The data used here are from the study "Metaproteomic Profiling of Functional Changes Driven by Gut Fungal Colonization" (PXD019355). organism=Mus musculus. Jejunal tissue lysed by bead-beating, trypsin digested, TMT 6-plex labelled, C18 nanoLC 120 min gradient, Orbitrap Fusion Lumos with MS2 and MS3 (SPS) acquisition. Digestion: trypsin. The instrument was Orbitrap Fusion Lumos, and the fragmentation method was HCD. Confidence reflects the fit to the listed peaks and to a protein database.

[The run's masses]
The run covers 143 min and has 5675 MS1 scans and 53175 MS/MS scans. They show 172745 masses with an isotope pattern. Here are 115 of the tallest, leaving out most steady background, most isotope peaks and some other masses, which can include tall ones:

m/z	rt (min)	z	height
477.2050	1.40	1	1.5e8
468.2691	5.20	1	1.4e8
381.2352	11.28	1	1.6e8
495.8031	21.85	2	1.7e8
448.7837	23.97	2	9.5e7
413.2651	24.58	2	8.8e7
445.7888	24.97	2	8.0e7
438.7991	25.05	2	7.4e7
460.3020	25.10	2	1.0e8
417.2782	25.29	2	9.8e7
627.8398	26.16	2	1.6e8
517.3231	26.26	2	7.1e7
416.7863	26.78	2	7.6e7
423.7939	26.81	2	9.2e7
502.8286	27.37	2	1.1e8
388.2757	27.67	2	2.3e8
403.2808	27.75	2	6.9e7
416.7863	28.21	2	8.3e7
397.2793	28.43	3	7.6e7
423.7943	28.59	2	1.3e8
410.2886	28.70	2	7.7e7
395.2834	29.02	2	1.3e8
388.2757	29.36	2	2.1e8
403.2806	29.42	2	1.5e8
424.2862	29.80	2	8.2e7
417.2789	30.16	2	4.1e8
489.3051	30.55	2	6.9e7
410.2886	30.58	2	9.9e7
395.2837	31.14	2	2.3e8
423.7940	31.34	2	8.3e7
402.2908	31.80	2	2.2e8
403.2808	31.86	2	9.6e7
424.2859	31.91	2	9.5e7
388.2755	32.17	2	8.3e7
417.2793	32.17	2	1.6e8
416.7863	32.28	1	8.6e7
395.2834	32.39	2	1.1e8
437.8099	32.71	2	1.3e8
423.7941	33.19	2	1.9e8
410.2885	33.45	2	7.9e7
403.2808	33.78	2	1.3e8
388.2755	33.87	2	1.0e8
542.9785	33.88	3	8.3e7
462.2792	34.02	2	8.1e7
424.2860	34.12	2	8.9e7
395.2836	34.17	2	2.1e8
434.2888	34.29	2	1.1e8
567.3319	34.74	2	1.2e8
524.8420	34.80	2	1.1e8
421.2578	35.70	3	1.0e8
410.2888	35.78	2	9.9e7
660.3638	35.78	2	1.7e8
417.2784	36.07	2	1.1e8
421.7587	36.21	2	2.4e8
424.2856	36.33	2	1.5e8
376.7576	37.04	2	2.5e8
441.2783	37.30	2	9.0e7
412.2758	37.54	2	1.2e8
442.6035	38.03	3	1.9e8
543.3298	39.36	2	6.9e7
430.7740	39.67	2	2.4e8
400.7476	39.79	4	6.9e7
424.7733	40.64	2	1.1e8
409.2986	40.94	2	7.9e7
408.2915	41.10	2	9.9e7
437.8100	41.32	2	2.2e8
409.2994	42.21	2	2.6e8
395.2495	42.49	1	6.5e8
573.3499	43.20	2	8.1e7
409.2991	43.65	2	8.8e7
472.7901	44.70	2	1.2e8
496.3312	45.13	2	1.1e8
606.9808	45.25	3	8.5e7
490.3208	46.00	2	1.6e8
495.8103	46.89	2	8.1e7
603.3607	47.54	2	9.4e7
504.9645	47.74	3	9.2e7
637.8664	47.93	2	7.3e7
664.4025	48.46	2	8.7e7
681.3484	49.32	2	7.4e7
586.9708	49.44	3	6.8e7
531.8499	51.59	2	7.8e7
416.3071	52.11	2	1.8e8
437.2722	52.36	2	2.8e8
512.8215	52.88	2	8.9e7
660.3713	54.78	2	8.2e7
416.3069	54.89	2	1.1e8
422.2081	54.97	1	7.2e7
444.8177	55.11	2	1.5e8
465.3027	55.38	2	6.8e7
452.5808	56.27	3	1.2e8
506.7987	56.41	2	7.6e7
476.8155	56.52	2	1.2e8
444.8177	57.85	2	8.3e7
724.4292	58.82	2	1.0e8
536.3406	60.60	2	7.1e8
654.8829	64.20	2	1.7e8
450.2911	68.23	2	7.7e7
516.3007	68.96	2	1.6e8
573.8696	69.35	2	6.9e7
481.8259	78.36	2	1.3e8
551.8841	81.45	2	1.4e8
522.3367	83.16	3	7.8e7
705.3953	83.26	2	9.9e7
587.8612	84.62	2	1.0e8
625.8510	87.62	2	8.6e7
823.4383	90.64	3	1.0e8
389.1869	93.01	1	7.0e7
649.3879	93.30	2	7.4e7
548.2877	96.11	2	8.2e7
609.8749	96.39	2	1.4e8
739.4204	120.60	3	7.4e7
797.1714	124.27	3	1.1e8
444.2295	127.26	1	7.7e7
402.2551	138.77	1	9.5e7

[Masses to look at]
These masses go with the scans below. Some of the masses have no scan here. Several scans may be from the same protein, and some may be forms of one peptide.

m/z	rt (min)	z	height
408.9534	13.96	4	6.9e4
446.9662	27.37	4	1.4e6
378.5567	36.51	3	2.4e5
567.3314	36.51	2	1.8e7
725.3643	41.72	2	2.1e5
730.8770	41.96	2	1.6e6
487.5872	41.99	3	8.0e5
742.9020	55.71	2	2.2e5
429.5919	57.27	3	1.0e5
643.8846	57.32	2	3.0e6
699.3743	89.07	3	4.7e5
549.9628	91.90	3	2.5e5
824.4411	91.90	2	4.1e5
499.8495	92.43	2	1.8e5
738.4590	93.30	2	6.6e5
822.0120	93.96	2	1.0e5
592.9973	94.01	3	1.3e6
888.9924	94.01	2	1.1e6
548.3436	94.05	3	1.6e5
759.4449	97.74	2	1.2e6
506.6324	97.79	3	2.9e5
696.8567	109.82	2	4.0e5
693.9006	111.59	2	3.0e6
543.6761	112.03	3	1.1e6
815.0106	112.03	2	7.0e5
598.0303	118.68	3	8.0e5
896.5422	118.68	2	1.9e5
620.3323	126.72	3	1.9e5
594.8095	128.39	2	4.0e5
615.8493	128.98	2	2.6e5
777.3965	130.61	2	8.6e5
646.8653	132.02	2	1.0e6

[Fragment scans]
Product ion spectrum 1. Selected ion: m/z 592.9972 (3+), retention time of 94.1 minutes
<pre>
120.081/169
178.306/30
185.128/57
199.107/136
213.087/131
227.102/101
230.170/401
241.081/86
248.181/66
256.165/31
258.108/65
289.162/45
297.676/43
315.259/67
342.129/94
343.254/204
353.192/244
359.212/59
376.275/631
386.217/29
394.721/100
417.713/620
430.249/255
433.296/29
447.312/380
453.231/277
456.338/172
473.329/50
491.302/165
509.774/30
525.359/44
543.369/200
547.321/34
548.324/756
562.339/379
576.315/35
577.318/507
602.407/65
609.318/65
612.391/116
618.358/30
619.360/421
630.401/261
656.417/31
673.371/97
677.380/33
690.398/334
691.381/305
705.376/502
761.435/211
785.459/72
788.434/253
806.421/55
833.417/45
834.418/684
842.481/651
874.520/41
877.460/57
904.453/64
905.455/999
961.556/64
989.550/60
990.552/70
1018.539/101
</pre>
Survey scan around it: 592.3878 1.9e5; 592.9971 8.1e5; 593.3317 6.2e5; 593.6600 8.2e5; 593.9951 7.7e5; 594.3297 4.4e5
Explained peaks:
y1 +K(+229.16)	376.28
y2 +A	447.31
y3 +D	562.34
y4 +E	691.38
y5 +P	788.43
y5^2	394.72
b1 +(+229.16)-L	343.25
b2 +L	456.34
b3 +S	543.37
b4 +S	630.40
b6 +PD	842.48
b7 +F	989.55
y4-H2O	673.37
b3-H2O	525.36
b4-H2O	612.39
a1	315.26
a4	602.41
a7	961.56
PED internal	342.13
imm(F)	120.08
tag ion	230.17
b7 13C	990.55
Peptide candidates:
* (+229.16)-LLSSPDFPEDAK(+229.16) (confidence 0.99)
From: Alanine aminotransferase 1 (Gpt, Q8QZR5)

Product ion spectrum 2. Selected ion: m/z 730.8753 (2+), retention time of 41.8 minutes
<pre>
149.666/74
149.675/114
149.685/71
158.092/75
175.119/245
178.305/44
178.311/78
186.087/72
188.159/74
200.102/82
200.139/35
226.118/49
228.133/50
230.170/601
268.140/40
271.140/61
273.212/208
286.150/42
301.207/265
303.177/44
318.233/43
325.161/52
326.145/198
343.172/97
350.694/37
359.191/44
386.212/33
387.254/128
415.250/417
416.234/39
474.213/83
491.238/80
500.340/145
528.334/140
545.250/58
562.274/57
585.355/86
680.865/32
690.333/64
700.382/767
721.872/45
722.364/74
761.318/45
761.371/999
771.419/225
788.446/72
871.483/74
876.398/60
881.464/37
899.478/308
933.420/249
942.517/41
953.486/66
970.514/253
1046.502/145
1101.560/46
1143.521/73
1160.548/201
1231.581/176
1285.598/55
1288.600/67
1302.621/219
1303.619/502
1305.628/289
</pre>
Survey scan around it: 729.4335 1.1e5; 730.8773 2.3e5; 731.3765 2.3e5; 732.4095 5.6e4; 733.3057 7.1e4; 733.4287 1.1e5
Explained peaks:
y1 +R	175.12
y2 +Q	303.18
y4 +MG	491.24
y5 +A	562.27
y6 +Q	690.33
y7 +A	761.37
y8 +D	876.40
y9 +G	933.42
y10 +I	1046.50
y11 +N	1160.55
b1 +(+229.16)-A	301.21
b2 +N	415.25
b3 +I	528.33
b4 +G	585.36
b5 +D	700.38
b6 +A	771.42
b7 +Q	899.48
b8 +A	970.51
b9 +M	1101.56
y1-NH3	158.09
y2-NH3	286.15
y3-NH3	343.17
y4-NH3	474.21
y5-NH3	545.25
y11-NH3	1143.52
b7-H2O	881.46
b8-NH3	953.49
a1	273.21
a2	387.25
a3	500.34
a7	871.48
a8	942.52
parent-H2O^2	721.87
parent-NH3^2	722.36
GQ internal	186.09
AQ internal	200.10
NI-CO internal	200.14
NI internal	228.13
AQA internal	271.14
tag ion	230.17
Peptide candidates:
* (+229.16)-ANIGDAQAMGQR (confidence 0.99)
From: Alanine aminotransferase 1 (Gpt, Q8QZR5)

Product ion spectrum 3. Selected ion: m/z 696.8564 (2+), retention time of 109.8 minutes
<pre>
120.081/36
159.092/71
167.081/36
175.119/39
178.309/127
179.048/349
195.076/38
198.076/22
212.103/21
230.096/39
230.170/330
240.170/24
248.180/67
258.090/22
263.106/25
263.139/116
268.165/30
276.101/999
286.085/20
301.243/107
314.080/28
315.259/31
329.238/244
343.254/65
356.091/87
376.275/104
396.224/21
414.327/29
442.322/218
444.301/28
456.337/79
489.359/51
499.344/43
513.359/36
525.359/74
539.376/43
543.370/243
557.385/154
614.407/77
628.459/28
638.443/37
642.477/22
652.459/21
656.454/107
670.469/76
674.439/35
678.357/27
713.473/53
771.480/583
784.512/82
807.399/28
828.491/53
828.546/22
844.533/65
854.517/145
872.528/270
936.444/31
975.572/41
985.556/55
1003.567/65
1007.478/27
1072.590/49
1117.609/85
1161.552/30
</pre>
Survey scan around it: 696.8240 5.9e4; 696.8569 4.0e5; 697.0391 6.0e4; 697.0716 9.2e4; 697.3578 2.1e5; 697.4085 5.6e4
Explained peaks:
y1 +C(+57.02)	179.05
y2 +P	276.10
b1 +(+229.16)-V	329.24
b2 +L	442.32
b3 +T	543.37
b4 +L	656.45
b5 +D	771.48
b6 +T	872.53
b7 +M	1003.57
b8 +N	1117.61
y2-H2O	258.09
b3-H2O	525.36
b4-H2O	638.44
b6-H2O	854.52
b7-H2O	985.56
a1	301.24
a2	414.33
a4	628.46
a6	844.53
a7	975.57
NP internal	212.10
tag ion	230.17
Peptide candidates:
* (+229.16)-VLTLDTMNPC(+57.02) (confidence 0.99)
From: Alanine aminotransferase 1 (Gpt, Q8QZR5)

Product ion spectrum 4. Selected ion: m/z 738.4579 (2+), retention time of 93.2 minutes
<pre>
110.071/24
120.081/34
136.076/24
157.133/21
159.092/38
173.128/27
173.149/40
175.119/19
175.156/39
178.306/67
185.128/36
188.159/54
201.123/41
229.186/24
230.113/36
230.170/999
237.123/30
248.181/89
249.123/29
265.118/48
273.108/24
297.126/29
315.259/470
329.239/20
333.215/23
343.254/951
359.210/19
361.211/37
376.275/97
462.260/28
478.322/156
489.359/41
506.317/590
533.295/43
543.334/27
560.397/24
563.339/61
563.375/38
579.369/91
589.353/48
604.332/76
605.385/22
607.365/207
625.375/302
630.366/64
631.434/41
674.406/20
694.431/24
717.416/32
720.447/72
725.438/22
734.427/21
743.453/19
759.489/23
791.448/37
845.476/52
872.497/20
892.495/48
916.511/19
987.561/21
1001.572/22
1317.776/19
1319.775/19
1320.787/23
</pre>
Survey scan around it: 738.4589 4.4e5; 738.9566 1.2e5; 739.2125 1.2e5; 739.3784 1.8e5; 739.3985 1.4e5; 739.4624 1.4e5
Explained peaks:
y1 +K(+229.16)	376.28
y2 +L	489.36
y3 +A	560.40
y4 +A	631.43
y5 +Q	759.49
b1 +(+229.16)-M	361.21
b2 +T	462.26
b3 +A	533.30
b4 +A	604.33
b5 +L	717.42
b6 +Q	845.48
b7 +A	916.51
a1	333.22
tag ion	230.17
Peptide candidates:
* (+229.16)-MTAALQAALK(+229.16) (confidence 0.90)
From: Actin-related protein 2/3 complex subunit 5 (Arpc5, Q9CPW4)

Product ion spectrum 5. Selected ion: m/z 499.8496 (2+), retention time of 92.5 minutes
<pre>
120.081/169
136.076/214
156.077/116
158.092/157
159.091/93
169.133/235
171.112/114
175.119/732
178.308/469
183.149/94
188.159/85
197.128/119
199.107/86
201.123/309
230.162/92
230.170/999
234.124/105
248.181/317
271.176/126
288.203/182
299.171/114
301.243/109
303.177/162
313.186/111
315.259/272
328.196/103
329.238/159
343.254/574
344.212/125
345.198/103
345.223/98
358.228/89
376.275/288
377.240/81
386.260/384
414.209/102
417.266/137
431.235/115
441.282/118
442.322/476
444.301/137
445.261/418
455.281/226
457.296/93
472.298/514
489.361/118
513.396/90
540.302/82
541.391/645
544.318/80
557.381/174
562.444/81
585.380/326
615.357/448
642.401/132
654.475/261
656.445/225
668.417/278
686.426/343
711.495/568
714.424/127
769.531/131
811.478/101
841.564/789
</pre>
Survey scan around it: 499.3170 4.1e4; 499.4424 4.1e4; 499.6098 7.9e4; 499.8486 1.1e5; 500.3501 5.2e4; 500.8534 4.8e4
Explained peaks: none made
Peptide candidates: no reliable match

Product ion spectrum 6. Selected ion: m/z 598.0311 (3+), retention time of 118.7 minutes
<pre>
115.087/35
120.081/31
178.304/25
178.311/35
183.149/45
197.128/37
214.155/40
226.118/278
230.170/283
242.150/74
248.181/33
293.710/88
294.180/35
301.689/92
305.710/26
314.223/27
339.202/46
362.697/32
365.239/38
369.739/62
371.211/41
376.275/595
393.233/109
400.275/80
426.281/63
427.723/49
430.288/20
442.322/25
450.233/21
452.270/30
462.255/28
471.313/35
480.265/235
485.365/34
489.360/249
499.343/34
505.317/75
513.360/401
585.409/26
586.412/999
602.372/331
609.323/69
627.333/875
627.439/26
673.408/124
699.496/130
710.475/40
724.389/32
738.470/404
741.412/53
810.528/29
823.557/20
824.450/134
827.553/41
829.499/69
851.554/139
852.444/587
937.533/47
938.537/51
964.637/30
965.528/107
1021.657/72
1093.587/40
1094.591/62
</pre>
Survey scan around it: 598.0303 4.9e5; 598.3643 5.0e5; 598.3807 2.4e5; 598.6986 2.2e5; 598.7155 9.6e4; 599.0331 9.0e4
Explained peaks:
y1 +K(+229.16)	376.28
y2 +L	489.36
y3 +P	586.41
y3^2	293.71
y4 +L	699.50
y5 +Q	827.55
b1 +(+229.16)-Y	393.23
b2 +S	480.27
b3 +F	627.33
b4 +P	724.39
b5 +Q	852.44
b6 +I	965.53
b7 +Q	1093.59
y5-NH3	810.53
b2-H2O	462.26
b3-H2O	609.32
a1	365.24
a2	452.27
a5	824.45
a6	937.53
QI-CO internal	214.16
PQ internal	226.12
QI internal	242.15
PQI internal	339.20
imm(F)	120.08
tag ion	230.17
a6 13C	938.54
Peptide candidates:
* (+229.16)-YSFPQIQLPLK(+229.16) (confidence 0.99)
From: Alanine aminotransferase 1 (Gpt, Q8QZR5)

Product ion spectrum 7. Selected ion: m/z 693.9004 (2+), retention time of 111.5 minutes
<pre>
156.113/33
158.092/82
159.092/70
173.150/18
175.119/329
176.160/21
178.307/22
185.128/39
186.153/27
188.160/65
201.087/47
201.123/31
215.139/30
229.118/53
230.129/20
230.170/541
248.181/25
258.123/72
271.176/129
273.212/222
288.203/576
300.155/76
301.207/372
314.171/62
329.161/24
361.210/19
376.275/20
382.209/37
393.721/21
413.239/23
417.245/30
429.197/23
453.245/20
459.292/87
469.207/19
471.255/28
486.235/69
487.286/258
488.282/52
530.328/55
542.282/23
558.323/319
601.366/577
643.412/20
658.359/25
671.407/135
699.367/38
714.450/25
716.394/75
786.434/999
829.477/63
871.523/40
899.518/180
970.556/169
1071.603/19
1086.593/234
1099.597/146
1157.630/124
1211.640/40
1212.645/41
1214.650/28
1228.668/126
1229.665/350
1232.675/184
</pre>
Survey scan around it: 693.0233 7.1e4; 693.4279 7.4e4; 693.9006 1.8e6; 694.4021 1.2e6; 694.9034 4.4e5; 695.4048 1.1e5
Explained peaks:
y1 +R	175.12
y2 +L	288.20
y3 +E	417.25
y4 +A	488.28
y5 +I	601.37
y6 +D	716.39
y7 +L	829.48
y9 +WA	1086.59
b1 +(+229.16)-A	301.21
b2 +W	487.29
b3 +A	558.32
b4 +L	671.41
b5 +D	786.43
b6 +I	899.52
b7 +A	970.56
b8 +E	1099.60
y1-NH3	158.09
y2-NH3	271.18
y4-NH3	471.26
y6-NH3	699.37
a1	273.21
a2	459.29
a3	530.33
a4	643.41
a6	871.52
a8	1071.60
AL internal	185.13
AE internal	201.09
LD-CO internal	201.12
LD internal	229.12
WA-CO internal	230.13
WA internal	258.12
ALD internal	300.16
IAE internal	314.17
ALDI internal	413.24
DIAE internal	429.20
WALD internal	486.24
imm(W)	159.09
tag ion	230.17
Peptide candidates:
* (+229.16)-AWALDIAELR (confidence 0.99)
From: Alanine aminotransferase 1 (Gpt, Q8QZR5)

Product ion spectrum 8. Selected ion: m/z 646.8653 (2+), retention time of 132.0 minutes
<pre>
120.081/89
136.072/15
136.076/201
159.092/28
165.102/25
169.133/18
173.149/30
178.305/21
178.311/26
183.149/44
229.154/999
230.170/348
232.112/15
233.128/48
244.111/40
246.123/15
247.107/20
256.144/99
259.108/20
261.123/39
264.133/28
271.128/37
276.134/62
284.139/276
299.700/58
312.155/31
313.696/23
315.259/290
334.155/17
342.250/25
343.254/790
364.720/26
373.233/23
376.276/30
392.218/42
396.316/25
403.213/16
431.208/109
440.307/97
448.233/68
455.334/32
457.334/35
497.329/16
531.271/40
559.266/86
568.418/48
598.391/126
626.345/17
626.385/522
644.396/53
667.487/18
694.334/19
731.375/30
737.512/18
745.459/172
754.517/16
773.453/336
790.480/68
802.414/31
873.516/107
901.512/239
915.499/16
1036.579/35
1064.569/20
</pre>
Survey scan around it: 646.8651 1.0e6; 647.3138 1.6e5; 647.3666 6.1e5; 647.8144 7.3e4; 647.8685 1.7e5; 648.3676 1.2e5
Explained peaks:
y2 +PI	229.15
y3 +Y	392.22
b1 +(+229.16)-I	343.25
b2 +P	440.31
b3 +W	626.39
b4 +F	773.45
b5 +Q	901.51
b6 +Y	1064.57
a1	315.26
a3	598.39
a4	745.46
a5	873.52
a6	1036.58
YP-CO internal	233.13
PW-CO internal	256.14
YP internal	261.12
FQ internal	276.13
PW internal	284.14
WF internal	334.16
PWF internal	431.21
PWFQ internal	559.27
imm(F)	120.08
imm(Y)	136.08
imm(W)	159.09
tag ion	230.17
Peptide candidates:
* (+229.16)-IPWFQYPI (confidence 0.95)
From: Prohibitin-2 (Phb2, O35129)

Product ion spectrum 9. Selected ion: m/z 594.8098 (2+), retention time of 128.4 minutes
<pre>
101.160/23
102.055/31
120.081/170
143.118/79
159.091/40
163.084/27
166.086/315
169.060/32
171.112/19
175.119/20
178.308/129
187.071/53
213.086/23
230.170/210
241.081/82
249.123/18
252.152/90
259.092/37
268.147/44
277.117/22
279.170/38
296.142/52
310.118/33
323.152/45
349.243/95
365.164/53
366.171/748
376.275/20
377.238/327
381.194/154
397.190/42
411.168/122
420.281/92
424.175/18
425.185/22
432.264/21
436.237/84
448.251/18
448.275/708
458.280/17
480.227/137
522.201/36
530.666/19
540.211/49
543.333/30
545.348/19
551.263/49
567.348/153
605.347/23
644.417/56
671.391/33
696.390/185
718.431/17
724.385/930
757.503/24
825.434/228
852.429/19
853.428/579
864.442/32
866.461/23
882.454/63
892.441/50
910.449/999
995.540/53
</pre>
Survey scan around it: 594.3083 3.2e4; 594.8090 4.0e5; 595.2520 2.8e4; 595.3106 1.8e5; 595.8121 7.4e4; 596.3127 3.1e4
Explained peaks:
y1 +F	166.09
y2 +L	279.17
b1 +(+229.16)-F	377.24
b2 +A	448.28
b4 +FE	724.39
b5 +E	853.43
b6 +G	910.45
b6-H2O	892.44
a1	349.24
a2	420.28
a3	567.35
a4	696.39
a5	825.43
a6	882.45
GL-CO internal	143.12
EG-H2O internal	169.06
GL internal	171.11
EG internal	187.07
EE-H2O internal	241.08
FE-CO internal	249.12
EE internal	259.09
FE internal	277.12
imm(E)	102.06
imm(F)	120.08
tag ion	230.17
Peptide candidates:
* (+229.16)-FAFEEGLF (confidence 0.98)
From: Alanine aminotransferase 1 (Gpt, Q8QZR5)

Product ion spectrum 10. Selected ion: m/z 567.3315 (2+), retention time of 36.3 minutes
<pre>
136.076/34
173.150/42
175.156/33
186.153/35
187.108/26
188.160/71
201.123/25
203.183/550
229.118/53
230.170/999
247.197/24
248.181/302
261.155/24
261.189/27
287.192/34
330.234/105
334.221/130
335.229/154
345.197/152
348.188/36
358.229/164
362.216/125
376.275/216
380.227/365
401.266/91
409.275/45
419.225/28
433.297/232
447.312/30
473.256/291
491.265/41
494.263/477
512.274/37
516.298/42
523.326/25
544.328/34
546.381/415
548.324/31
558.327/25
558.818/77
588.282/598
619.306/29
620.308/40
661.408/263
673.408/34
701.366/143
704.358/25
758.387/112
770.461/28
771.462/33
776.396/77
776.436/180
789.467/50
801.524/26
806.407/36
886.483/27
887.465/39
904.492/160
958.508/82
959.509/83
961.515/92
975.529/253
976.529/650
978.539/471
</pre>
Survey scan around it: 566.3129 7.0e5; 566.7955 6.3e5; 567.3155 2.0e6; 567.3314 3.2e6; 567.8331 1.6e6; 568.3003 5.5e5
Explained peaks:
y1 +K(+229.16)	376.28
y2 +A	447.31
y3 +V	546.38
y4 +D	661.41
y5 +D	776.44
b1 +(+229.16)-G	287.19
b2 +A	358.23
b3 +D	473.26
b4 +D	588.28
b6 +VA	758.39
a2	330.23
parent-H2O^2	558.33
parent-NH3^2	558.82
tag ion	230.17
Peptide candidates:
* (+229.16)-GADDVAK(+229.16) (confidence 0.99)
From: Cytoskeleton-associated protein 4 (Ckap4, Q8BMK4)

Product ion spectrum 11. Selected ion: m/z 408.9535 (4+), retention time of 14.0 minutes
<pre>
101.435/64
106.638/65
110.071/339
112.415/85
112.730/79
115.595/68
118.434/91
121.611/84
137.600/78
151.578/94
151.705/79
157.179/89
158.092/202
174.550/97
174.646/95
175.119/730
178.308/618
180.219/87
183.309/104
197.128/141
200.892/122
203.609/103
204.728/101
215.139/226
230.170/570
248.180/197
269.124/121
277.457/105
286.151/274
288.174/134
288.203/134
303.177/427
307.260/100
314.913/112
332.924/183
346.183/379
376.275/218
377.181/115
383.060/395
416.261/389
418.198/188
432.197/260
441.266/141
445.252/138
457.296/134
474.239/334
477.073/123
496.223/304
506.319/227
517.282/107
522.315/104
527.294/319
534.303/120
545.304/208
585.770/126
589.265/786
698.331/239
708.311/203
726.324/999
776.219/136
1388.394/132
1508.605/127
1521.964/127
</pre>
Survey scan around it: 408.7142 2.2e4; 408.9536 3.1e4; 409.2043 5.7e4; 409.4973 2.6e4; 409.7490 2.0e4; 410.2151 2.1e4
Explained peaks:
y1 +R	175.12
y2 +Q	303.18
y3 +L	416.26
y4 +E	545.30
b2 +(+229.16)-ED	474.24
b3 +D	589.27
b4 +H	726.32
b5^2 +H	432.20
b7^2 +AG	496.22
y1-NH3	158.09
y2-NH3	286.15
y4-H2O	527.29
b4-H2O	708.31
a4	698.33
imm(H)	110.07
tag ion	230.17
Peptide candidates:
* (+229.16)-EDDHHAGPELQR (confidence 0.99)
From: Sodium bicarbonate cotransporter 3 (Slc4a7, Q8BTY2)

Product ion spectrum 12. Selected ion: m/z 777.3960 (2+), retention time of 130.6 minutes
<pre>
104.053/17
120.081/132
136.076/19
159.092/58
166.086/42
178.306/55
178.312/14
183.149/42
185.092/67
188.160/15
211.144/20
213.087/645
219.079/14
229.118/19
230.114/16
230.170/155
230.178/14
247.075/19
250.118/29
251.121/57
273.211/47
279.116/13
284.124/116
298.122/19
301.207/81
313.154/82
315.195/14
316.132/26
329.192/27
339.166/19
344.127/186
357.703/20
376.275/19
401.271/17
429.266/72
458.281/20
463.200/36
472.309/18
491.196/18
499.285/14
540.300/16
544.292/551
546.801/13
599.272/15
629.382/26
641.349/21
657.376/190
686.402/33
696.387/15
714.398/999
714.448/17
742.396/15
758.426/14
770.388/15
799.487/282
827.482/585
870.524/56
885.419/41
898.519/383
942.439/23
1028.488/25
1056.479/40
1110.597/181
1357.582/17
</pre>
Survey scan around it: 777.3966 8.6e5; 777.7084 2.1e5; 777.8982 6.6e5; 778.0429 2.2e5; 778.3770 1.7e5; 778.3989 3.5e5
Explained peaks:
y1 +F	166.09
y2 +F	313.15
b1 +(+229.16)-A	301.21
b2 +Q	429.27
b3 +D	544.29
b4 +L	657.38
b5 +G	714.40
b6 +L	827.48
b7 +A	898.52
b9 +PD	1110.60
b5-H2O	696.39
a1	273.21
a2	401.27
a4	629.38
a5	686.40
a6	799.49
a7	870.52
PD-CO internal	185.09
PD internal	213.09
DM-CO internal	219.08
DL internal	229.12
DM internal	247.08
MF-CO internal	251.12
MF internal	279.12
APD internal	284.12
PDM internal	344.13
PDMF internal	491.20
imm(M)	104.05
imm(F)	120.08
tag ion	230.17
Peptide candidates:
* (+229.16)-AQDLGLAPDMFF (confidence 0.99)
From: Alanine aminotransferase 1 (Gpt, Q8QZR5)

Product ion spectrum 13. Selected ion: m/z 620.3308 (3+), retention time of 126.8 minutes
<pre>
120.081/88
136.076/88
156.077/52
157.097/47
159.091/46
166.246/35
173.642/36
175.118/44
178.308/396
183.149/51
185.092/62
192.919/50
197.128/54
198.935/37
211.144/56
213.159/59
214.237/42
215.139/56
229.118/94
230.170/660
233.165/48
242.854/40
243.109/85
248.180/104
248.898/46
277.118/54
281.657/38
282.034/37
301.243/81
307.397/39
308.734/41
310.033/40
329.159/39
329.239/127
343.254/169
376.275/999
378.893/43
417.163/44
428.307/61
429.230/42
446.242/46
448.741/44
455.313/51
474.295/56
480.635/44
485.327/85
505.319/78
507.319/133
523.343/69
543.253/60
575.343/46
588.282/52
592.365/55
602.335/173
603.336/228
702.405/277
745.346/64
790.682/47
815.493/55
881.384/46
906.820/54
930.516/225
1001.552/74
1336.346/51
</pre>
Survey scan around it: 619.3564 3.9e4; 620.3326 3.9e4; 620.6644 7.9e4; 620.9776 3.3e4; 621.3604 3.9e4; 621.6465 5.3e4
Explained peaks:
y1 +H	156.08
y2 +S	243.11
y5 +TAQ	543.25
y7 +TT	745.35
b1 +(+229.16)-I	343.25
b2 +M	474.30
b3 +E	603.34
b4 +V	702.41
b5 +I	815.49
b6 +D	930.52
b7 +A	1001.55
a3	575.34
tag ion	230.17
Peptide candidates:
* (+229.16)-IMEVIDAITTTAQSH (confidence 0.99)
From: ATP-dependent 6-phosphofructokinase, liver type (Pfkl, P12382)

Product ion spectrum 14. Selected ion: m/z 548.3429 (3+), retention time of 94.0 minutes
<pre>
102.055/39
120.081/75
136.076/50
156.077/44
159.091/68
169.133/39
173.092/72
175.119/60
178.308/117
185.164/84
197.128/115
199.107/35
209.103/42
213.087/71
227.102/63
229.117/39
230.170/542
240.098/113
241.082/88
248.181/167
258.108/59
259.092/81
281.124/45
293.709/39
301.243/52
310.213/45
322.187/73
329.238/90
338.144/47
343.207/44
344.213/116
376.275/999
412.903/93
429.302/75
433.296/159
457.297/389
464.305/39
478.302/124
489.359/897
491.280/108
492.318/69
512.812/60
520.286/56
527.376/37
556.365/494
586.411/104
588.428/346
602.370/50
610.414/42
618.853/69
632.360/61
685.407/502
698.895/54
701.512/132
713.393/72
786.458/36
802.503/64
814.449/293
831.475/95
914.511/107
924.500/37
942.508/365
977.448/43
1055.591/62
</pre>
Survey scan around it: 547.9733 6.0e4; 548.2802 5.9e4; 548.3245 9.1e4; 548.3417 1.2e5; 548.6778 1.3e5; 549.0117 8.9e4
Explained peaks:
y1 +K(+229.16)	376.28
y2 +L	489.36
y3 +V	588.43
y4 +L	701.51
b1 +(+229.16)-N	344.21
b2 +I	457.30
b3 +V	556.37
b4 +E	685.41
b5 +E	814.45
b6 +Q	942.51
b7 +L	1055.59
b6-H2O	924.50
a2	429.30
a5	786.46
a6	914.51
VE internal	229.12
EQ-H2O internal	240.10
EE-H2O internal	241.08
EQ internal	258.11
EE internal	259.09
imm(E)	102.06
tag ion	230.17
Peptide candidates:
* (+229.16)-NIVEEQLVLK(+229.16) (confidence 0.99)
From: Complex I assembly factor ACAD9, mitochondrial (Acad9, Q8JZN5)

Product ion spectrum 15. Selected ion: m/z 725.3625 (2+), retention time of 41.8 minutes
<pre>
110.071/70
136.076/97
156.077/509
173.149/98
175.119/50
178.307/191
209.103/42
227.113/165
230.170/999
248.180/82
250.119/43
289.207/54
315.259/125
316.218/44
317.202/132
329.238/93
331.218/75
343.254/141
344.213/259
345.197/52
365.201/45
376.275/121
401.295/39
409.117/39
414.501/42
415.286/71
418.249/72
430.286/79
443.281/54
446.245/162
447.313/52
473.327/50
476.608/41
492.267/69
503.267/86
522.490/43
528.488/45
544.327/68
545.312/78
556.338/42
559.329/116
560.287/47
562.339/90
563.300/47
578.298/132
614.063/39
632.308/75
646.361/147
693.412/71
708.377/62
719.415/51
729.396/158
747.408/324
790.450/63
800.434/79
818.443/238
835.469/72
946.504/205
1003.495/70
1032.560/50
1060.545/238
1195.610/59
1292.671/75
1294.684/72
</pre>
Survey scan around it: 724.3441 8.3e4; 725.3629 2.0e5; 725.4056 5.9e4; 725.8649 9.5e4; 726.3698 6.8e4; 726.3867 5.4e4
Explained peaks:
y1 +H	156.08
y2 +A	227.11
b1 +(+229.16)-I	343.25
b2 +S	430.29
b3 +E	559.33
b4 +S	646.36
b5 +T	747.41
b6 +A	818.44
b7 +Q	946.50
b8 +N	1060.55
y2-H2O	209.10
b5-H2O	729.40
b6-H2O	800.43
a1	315.26
a5	719.42
a6	790.45
imm(H)	110.07
imm(Y)	136.08
tag ion	230.17
Peptide candidates:
* (+229.16)-ISESTAQNYAH (confidence 0.99)
From: ATP-dependent 6-phosphofructokinase, liver type (Pfkl, P12382)

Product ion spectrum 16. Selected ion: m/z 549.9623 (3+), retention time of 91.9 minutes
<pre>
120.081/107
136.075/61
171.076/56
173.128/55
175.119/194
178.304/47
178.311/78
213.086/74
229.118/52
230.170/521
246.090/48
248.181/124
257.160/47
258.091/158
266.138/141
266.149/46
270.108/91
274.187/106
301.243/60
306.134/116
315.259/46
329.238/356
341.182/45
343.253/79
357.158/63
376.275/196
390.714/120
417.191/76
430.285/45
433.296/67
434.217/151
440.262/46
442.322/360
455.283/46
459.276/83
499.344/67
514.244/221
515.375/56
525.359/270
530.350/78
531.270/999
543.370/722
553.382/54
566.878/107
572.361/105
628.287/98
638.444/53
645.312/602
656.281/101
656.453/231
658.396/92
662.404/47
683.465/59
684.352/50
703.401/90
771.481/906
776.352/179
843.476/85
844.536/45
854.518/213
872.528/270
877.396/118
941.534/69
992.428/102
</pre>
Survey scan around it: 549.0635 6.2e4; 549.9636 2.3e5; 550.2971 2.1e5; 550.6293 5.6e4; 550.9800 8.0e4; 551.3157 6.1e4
Against scan 3, this peptide measures about 255.17 Da heavier. Recurring here: scan 3's b1, b2, b3, b4, b5 and b6. Shifted by that mass: scan 3's y1 to 434.22 (y3 here), y2 to 531.27 (y4 here).
Explained peaks:
y1 +R	175.12
y2 +V	274.19
y3 +C(+57.02)	434.22
y4 +P	531.27
y4^2	266.14
y5 +N	645.31
y6 +M	776.35
y7 +T	877.40
y8 +D	992.43
b1 +(+229.16)-V	329.24
b2 +L	442.32
b3 +T	543.37
b4 +L	656.45
b5 +D	771.48
b6 +T	872.53
y2-NH3	257.16
y3-NH3	417.19
y4-NH3	514.24
y5-NH3	628.29
b3-H2O	525.36
b4-H2O	638.44
b6-H2O	854.52
a1	301.24
a3	515.38
a6	844.54
LD internal	229.12
MN internal	246.09
PC(+57.02) internal	258.09
PC(+57.02)V internal	357.16
tag ion	230.17
Peptide candidates:
* (+229.16)-VLTLDTMNPC(+57.02)VR (confidence 0.99)
From: Alanine aminotransferase 1 (Gpt, Q8QZR5)

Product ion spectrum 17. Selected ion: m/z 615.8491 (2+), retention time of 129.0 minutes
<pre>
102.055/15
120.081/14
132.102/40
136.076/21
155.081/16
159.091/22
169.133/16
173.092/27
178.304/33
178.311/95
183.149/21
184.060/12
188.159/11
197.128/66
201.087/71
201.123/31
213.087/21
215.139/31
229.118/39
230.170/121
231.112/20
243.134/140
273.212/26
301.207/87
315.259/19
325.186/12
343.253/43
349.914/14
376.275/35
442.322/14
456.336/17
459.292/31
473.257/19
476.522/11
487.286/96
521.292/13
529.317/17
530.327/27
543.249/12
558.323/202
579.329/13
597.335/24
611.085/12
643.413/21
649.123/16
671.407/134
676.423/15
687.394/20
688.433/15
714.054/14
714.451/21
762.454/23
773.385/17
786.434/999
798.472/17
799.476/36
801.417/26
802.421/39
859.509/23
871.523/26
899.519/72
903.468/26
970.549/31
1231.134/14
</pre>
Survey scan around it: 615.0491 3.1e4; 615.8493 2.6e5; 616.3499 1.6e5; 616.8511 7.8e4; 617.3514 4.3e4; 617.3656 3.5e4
Against scan 7, the neutral mass is about 156.10 Da lighter. The peaks in common include that scan's b1, b2, b3, b4, b5, b6 and b7. Moved by the same mass: that scan's y2 to 132.10 (y1 here).
Explained peaks:
y1 +L	132.10
b1 +(+229.16)-A	301.21
b2 +W	487.29
b3 +A	558.32
b4 +L	671.41
b5 +D	786.43
b6 +I	899.52
b7 +A	970.55
y2-H2O	243.13
a1	273.21
a2	459.29
a3	530.33
a4	643.41
a6	871.52
AE-CO internal	173.09
AE internal	201.09
LD-CO internal	201.12
LD internal	229.12
imm(E)	102.06
imm(W)	159.09
tag ion	230.17
Peptide candidates:
* (+229.16)-AWALDIAEL (confidence 0.99)
From: Alanine aminotransferase 1 (Gpt, Q8QZR5)

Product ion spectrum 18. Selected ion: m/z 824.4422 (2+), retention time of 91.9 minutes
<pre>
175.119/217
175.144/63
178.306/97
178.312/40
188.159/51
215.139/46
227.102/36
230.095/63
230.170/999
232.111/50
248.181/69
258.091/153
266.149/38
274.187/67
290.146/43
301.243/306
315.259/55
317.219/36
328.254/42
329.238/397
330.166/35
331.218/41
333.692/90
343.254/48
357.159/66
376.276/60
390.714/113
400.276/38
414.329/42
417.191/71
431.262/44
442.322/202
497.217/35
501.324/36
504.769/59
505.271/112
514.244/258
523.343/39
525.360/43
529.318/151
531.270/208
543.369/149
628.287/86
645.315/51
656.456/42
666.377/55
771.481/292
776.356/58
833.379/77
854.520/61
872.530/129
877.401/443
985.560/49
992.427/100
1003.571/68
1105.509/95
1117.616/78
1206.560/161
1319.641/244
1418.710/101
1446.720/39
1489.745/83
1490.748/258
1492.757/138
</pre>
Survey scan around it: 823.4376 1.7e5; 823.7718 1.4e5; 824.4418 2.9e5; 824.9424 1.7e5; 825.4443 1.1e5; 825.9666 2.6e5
Same neutral mass as scan 16, in a different charge state and at about the same time. Recurring here: scan 16's b6, y1, y2, y4, y5, y6, y7 and y8.
Explained peaks:
y1 +R	175.12
y2 +V	274.19
y4 +PC(+57.02)	531.27
y5 +N	645.32
y6 +M	776.36
y7 +T	877.40
y8 +D	992.43
y9 +L	1105.51
y10 +T	1206.56
y11 +L	1319.64
b1 +(+229.16)-V	329.24
b2 +L	442.32
b3 +T	543.37
b4 +L	656.46
b5 +D	771.48
b6 +T	872.53
b7 +M	1003.57
b8 +N	1117.62
y3-NH3	417.19
y4-NH3	514.24
y5-NH3	628.29
b3-H2O	525.36
b6-H2O	854.52
b7-H2O	985.56
a1	301.24
a2	414.33
LT internal	215.14
PC(+57.02)-CO internal	230.10
PC(+57.02) internal	258.09
TLD internal	330.17
PC(+57.02)V internal	357.16
tag ion	230.17
Peptide candidates:
* (+229.16)-VLTLDTMNPC(+57.02)VR (confidence 0.99)
From: Alanine aminotransferase 1 (Gpt, Q8QZR5)

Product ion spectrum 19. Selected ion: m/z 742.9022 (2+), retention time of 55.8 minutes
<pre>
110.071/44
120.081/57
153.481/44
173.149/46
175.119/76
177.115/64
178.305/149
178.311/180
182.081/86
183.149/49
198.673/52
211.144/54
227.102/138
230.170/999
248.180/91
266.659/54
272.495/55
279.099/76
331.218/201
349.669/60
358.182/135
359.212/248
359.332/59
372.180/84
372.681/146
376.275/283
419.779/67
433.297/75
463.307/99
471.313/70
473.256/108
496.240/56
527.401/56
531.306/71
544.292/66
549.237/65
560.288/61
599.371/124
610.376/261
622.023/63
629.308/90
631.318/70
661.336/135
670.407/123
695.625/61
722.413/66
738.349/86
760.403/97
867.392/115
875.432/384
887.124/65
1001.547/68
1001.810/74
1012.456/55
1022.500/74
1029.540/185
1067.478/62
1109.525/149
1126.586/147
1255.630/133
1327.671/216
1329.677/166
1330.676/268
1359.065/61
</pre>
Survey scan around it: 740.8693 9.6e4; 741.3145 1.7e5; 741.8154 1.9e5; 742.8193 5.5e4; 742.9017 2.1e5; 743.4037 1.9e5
Explained peaks:
y1 +K(+229.16)	376.28
y2 +S	463.31
y3 +F	610.38
y8	1126.59
b1 +(+229.16)-E	359.21
b2 +N	473.26
b3 +S	560.29
b4 +T	661.34
b5 +V	760.40
b6 +D	875.43
b7 +F	1022.50
b8 +S	1109.53
a1	331.22
imm(F)	120.08
tag ion	230.17
Peptide candidates:
* (+229.16)-ENSTVDFSK(+229.16) (confidence 0.99)
From: Sodium bicarbonate cotransporter 3 (Slc4a7, Q8BTY2) (or a close relative)

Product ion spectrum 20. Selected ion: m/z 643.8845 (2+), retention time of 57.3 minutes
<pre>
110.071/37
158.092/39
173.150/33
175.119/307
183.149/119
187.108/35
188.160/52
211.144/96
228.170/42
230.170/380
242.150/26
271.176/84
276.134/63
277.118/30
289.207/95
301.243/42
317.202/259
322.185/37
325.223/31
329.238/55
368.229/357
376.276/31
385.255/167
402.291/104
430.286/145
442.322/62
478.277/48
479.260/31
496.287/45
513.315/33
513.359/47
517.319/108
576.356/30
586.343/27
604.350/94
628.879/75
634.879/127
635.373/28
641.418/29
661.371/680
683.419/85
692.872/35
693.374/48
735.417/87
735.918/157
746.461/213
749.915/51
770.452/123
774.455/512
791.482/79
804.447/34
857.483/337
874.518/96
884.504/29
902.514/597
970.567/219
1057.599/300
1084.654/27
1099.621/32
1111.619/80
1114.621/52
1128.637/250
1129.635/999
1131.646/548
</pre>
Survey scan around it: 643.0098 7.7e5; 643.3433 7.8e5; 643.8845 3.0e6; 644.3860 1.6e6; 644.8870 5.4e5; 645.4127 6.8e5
Explained peaks:
y1 +R	175.12
y3 +PI	385.26
y4 +Q	513.32
y6 +GI	683.42
y7 +S	770.45
y8 +S	857.48
y9 +I	970.57
b1 +(+229.16)-S	317.20
b2 +I	430.29
b3 +S	517.32
b4 +S	604.35
b5 +G	661.37
b6 +I	774.46
b7 +Q	902.51
y1-NH3	158.09
y2-NH3	271.18
y3-NH3	368.23
y4-NH3	496.29
b4-H2O	586.34
b7-H2O	884.50
a1	289.21
a2	402.29
a4	576.36
a6	746.46
a7	874.52
parent-H2O^2	634.88
parent-NH3^2	635.37
PI-CO internal	183.15
PI internal	211.14
IQ internal	242.15
tag ion	230.17
Peptide candidates:
* (+229.16)-SISSGIQPIR (confidence 0.99)
From: Alanine aminotransferase 1 (Gpt, Q8QZR5)

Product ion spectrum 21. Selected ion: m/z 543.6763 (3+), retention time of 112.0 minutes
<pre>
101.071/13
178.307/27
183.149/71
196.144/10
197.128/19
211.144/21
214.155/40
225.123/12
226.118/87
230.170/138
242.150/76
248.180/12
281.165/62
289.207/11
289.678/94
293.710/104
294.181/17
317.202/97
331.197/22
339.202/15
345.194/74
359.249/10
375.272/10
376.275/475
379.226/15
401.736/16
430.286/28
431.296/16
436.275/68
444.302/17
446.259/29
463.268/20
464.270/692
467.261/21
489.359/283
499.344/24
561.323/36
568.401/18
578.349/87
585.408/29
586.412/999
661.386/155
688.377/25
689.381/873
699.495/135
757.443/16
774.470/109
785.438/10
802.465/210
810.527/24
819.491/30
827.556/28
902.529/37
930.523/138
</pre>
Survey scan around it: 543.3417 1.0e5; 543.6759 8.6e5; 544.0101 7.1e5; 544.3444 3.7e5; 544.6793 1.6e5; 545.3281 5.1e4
Relative to scan 6, the neutral mass is about 163.06 Da lighter. The peaks in common include that scan's y1, y2, y3, y3^2, y4 and y5. Moved by the same mass: scan 6's b2 to 317.20 (b1 here), b3 to 464.27 (b2 here), b4 to 561.32 (b3 here), b5 to 689.38 (b4 here), b6 to 802.47 (b5 here).
Explained peaks:
y1 +K(+229.16)	376.28
y2 +L	489.36
y3 +P	586.41
y3^2	293.71
y4 +L	699.50
y5 +Q	827.56
b1 +(+229.16)-S	317.20
b2 +F	464.27
b3 +P	561.32
b4 +Q	689.38
b5 +I	802.47
b6 +Q	930.52
y1-NH3	359.25
y3-H2O	568.40
y5-NH3	810.53
b2-H2O	446.26
b5-NH3	785.44
a1	289.21
a2	436.28
a4	661.39
a5	774.47
a6	902.53
LP-CO internal	183.15
LP internal	211.14
QI-CO internal	214.16
PQ internal	226.12
QI internal	242.15
PQI internal	339.20
PQIQ internal	467.26
imm(Q)	101.07
tag ion	230.17
Peptide candidates:
* (+229.16)-SFPQIQLPLK(+229.16) (confidence 0.99)
From: Alanine aminotransferase 1 (Gpt, Q8QZR5)

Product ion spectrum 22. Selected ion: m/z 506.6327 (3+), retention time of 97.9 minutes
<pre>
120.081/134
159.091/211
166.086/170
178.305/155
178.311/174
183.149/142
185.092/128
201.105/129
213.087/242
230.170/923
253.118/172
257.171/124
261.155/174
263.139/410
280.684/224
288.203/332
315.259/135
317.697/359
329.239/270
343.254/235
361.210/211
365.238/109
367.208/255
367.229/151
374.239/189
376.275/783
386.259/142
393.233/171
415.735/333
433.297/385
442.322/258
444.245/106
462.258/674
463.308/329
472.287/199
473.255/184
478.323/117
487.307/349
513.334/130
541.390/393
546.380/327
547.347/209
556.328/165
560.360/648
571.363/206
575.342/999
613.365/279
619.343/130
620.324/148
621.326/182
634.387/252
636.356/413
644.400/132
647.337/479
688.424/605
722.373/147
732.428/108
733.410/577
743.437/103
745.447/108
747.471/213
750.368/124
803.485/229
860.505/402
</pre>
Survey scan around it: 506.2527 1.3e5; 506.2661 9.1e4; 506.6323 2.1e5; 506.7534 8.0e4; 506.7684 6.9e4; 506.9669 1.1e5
Explained peaks:
y1 +K(+229.16)	376.28
y3 +ME	636.36
y4 +P	733.41
y4^2	367.21
y5^2 +P	415.74
b1 +(+229.16)-M	361.21
b2 +T	462.26
b3 +I	575.34
b4 +L	688.42
y2-H2O	487.31
b2-H2O	444.25
a3	547.35
tag ion	230.17
Peptide candidates:
* (+229.16)-MTILPPMEK(+229.16) (confidence 0.99)
From: Alanine aminotransferase 1 (Gpt, Q8QZR5)

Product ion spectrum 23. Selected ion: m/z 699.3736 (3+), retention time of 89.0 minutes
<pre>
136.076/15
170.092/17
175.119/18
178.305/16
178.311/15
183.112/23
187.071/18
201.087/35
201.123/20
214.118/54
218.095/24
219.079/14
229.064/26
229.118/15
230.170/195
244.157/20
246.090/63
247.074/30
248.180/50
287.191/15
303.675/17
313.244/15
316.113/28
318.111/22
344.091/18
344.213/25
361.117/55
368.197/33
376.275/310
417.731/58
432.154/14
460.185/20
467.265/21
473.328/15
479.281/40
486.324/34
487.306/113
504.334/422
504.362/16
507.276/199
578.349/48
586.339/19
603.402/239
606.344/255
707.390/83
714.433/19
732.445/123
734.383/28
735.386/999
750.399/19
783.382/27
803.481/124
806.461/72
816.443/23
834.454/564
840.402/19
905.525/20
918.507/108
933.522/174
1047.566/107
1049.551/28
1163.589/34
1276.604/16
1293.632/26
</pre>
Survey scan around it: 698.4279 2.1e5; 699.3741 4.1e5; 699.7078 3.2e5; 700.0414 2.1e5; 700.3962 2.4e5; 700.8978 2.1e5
Explained peaks:
y1 +K(+229.16)	376.28
y2 +Q	504.33
y3 +V	603.40
y4 +E	732.45
y5 +A	803.48
y6 +D	918.51
y7 +M	1049.55
y8 +N	1163.59
b1 +(+229.16)-G	287.19
b2 +G	344.21
b3 +Y	507.28
b4 +V	606.34
b5 +E	735.39
b6 +V	834.45
b7 +V	933.52
b8 +N	1047.57
b10 +MD	1293.63
y2-H2O	486.32
y2-NH3	487.31
y2-NH3^2	244.16
y4-H2O	714.43
b6-H2O	816.44
b10-NH3	1276.60
a3	479.28
a4	578.35
a5	707.39
a6	806.46
a7	905.53
DA internal	187.07
AE internal	201.09
VE-CO internal	201.12
VN internal	214.12
NM-CO internal	218.10
MD-CO internal	219.08
VE internal	229.12
NM internal	246.09
MD internal	247.07
DAE internal	316.11
MDA internal	318.11
NMD internal	361.12
NMDA internal	432.15
VNMD internal	460.19
imm(Y)	136.08
tag ion	230.17
Peptide candidates:
* (+229.16)-GGYVEVVNMDAEVQK(+229.16) (confidence 0.99)
From: Alanine aminotransferase 1 (Gpt, Q8QZR5)

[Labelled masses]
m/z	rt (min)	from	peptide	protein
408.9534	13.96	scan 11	(+229.16)-EDDHHAGPELQR	Slc4a7
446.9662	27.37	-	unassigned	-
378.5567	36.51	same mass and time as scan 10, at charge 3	(+229.16)-GADDVAK(+229.16)	Ckap4
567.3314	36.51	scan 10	(+229.16)-GADDVAK(+229.16)	Ckap4
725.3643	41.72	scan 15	(+229.16)-ISESTAQNYAH	Pfkl
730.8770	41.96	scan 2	(+229.16)-ANIGDAQAMGQR	Gpt
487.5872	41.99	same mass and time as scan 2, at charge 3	(+229.16)-ANIGDAQAMGQR	Gpt
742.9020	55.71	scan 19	(+229.16)-ENSTVDFSK(+229.16)	Slc4a7 (or a close relative)
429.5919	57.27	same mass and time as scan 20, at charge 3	(+229.16)-SISSGIQPIR	Gpt
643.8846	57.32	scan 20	(+229.16)-SISSGIQPIR	Gpt
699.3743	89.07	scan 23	(+229.16)-GGYVEVVNMDAEVQK(+229.16)	Gpt
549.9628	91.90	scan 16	(+229.16)-VLTLDTMNPC(+57.02)VR	Gpt
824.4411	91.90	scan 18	(+229.16)-VLTLDTMNPC(+57.02)VR	Gpt
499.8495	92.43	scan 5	unassigned	-
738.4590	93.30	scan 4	(+229.16)-MTAALQAALK(+229.16)	Arpc5
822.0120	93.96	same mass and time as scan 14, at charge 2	(+229.16)-NIVEEQLVLK(+229.16)	Acad9
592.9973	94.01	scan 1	(+229.16)-LLSSPDFPEDAK(+229.16)	Gpt
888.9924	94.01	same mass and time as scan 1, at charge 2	(+229.16)-LLSSPDFPEDAK(+229.16)	Gpt
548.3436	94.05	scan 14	(+229.16)-NIVEEQLVLK(+229.16)	Acad9
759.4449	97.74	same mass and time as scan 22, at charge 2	(+229.16)-MTILPPMEK(+229.16)	Gpt
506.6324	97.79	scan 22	(+229.16)-MTILPPMEK(+229.16)	Gpt
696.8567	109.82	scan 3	(+229.16)-VLTLDTMNPC(+57.02)	Gpt
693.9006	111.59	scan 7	(+229.16)-AWALDIAELR	Gpt
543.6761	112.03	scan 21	(+229.16)-SFPQIQLPLK(+229.16)	Gpt
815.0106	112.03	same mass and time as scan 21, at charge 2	(+229.16)-SFPQIQLPLK(+229.16)	Gpt
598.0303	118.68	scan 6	(+229.16)-YSFPQIQLPLK(+229.16)	Gpt
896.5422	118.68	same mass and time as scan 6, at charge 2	(+229.16)-YSFPQIQLPLK(+229.16)	Gpt
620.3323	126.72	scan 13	(+229.16)-IMEVIDAITTTAQSH	Pfkl
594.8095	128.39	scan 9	(+229.16)-FAFEEGLF	Gpt
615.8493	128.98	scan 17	(+229.16)-AWALDIAEL	Gpt
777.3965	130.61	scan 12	(+229.16)-AQDLGLAPDMFF	Gpt
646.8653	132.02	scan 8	(+229.16)-IPWFQYPI	Phb2

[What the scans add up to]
- Scans 1, 2, 3, 6, 7, 9, 12, 16, 17, 18, 20, 21, 22 and 23: 13 peptides of Alanine aminotransferase 1 (Gpt, Q8QZR5). These scans cover residues 20-31, 66-77, 94-105, 124-133, 213-222, 261-268, 324-338, 413-423, 428-439 and 468-476 of its 496 residues.
- Scans 11 and 19: 2 peptides of Sodium bicarbonate cotransporter 3 (Slc4a7, Q8BTY2). These scans cover residues 273-281 and 434-445 of its 1034 residues. 1 of the peptides could also come from a close relative.
- Scans 13 and 15: 2 peptides of ATP-dependent 6-phosphofructokinase, liver type (Pfkl, P12382). These scans cover residues 145-155 and 185-199 of its 780 residues.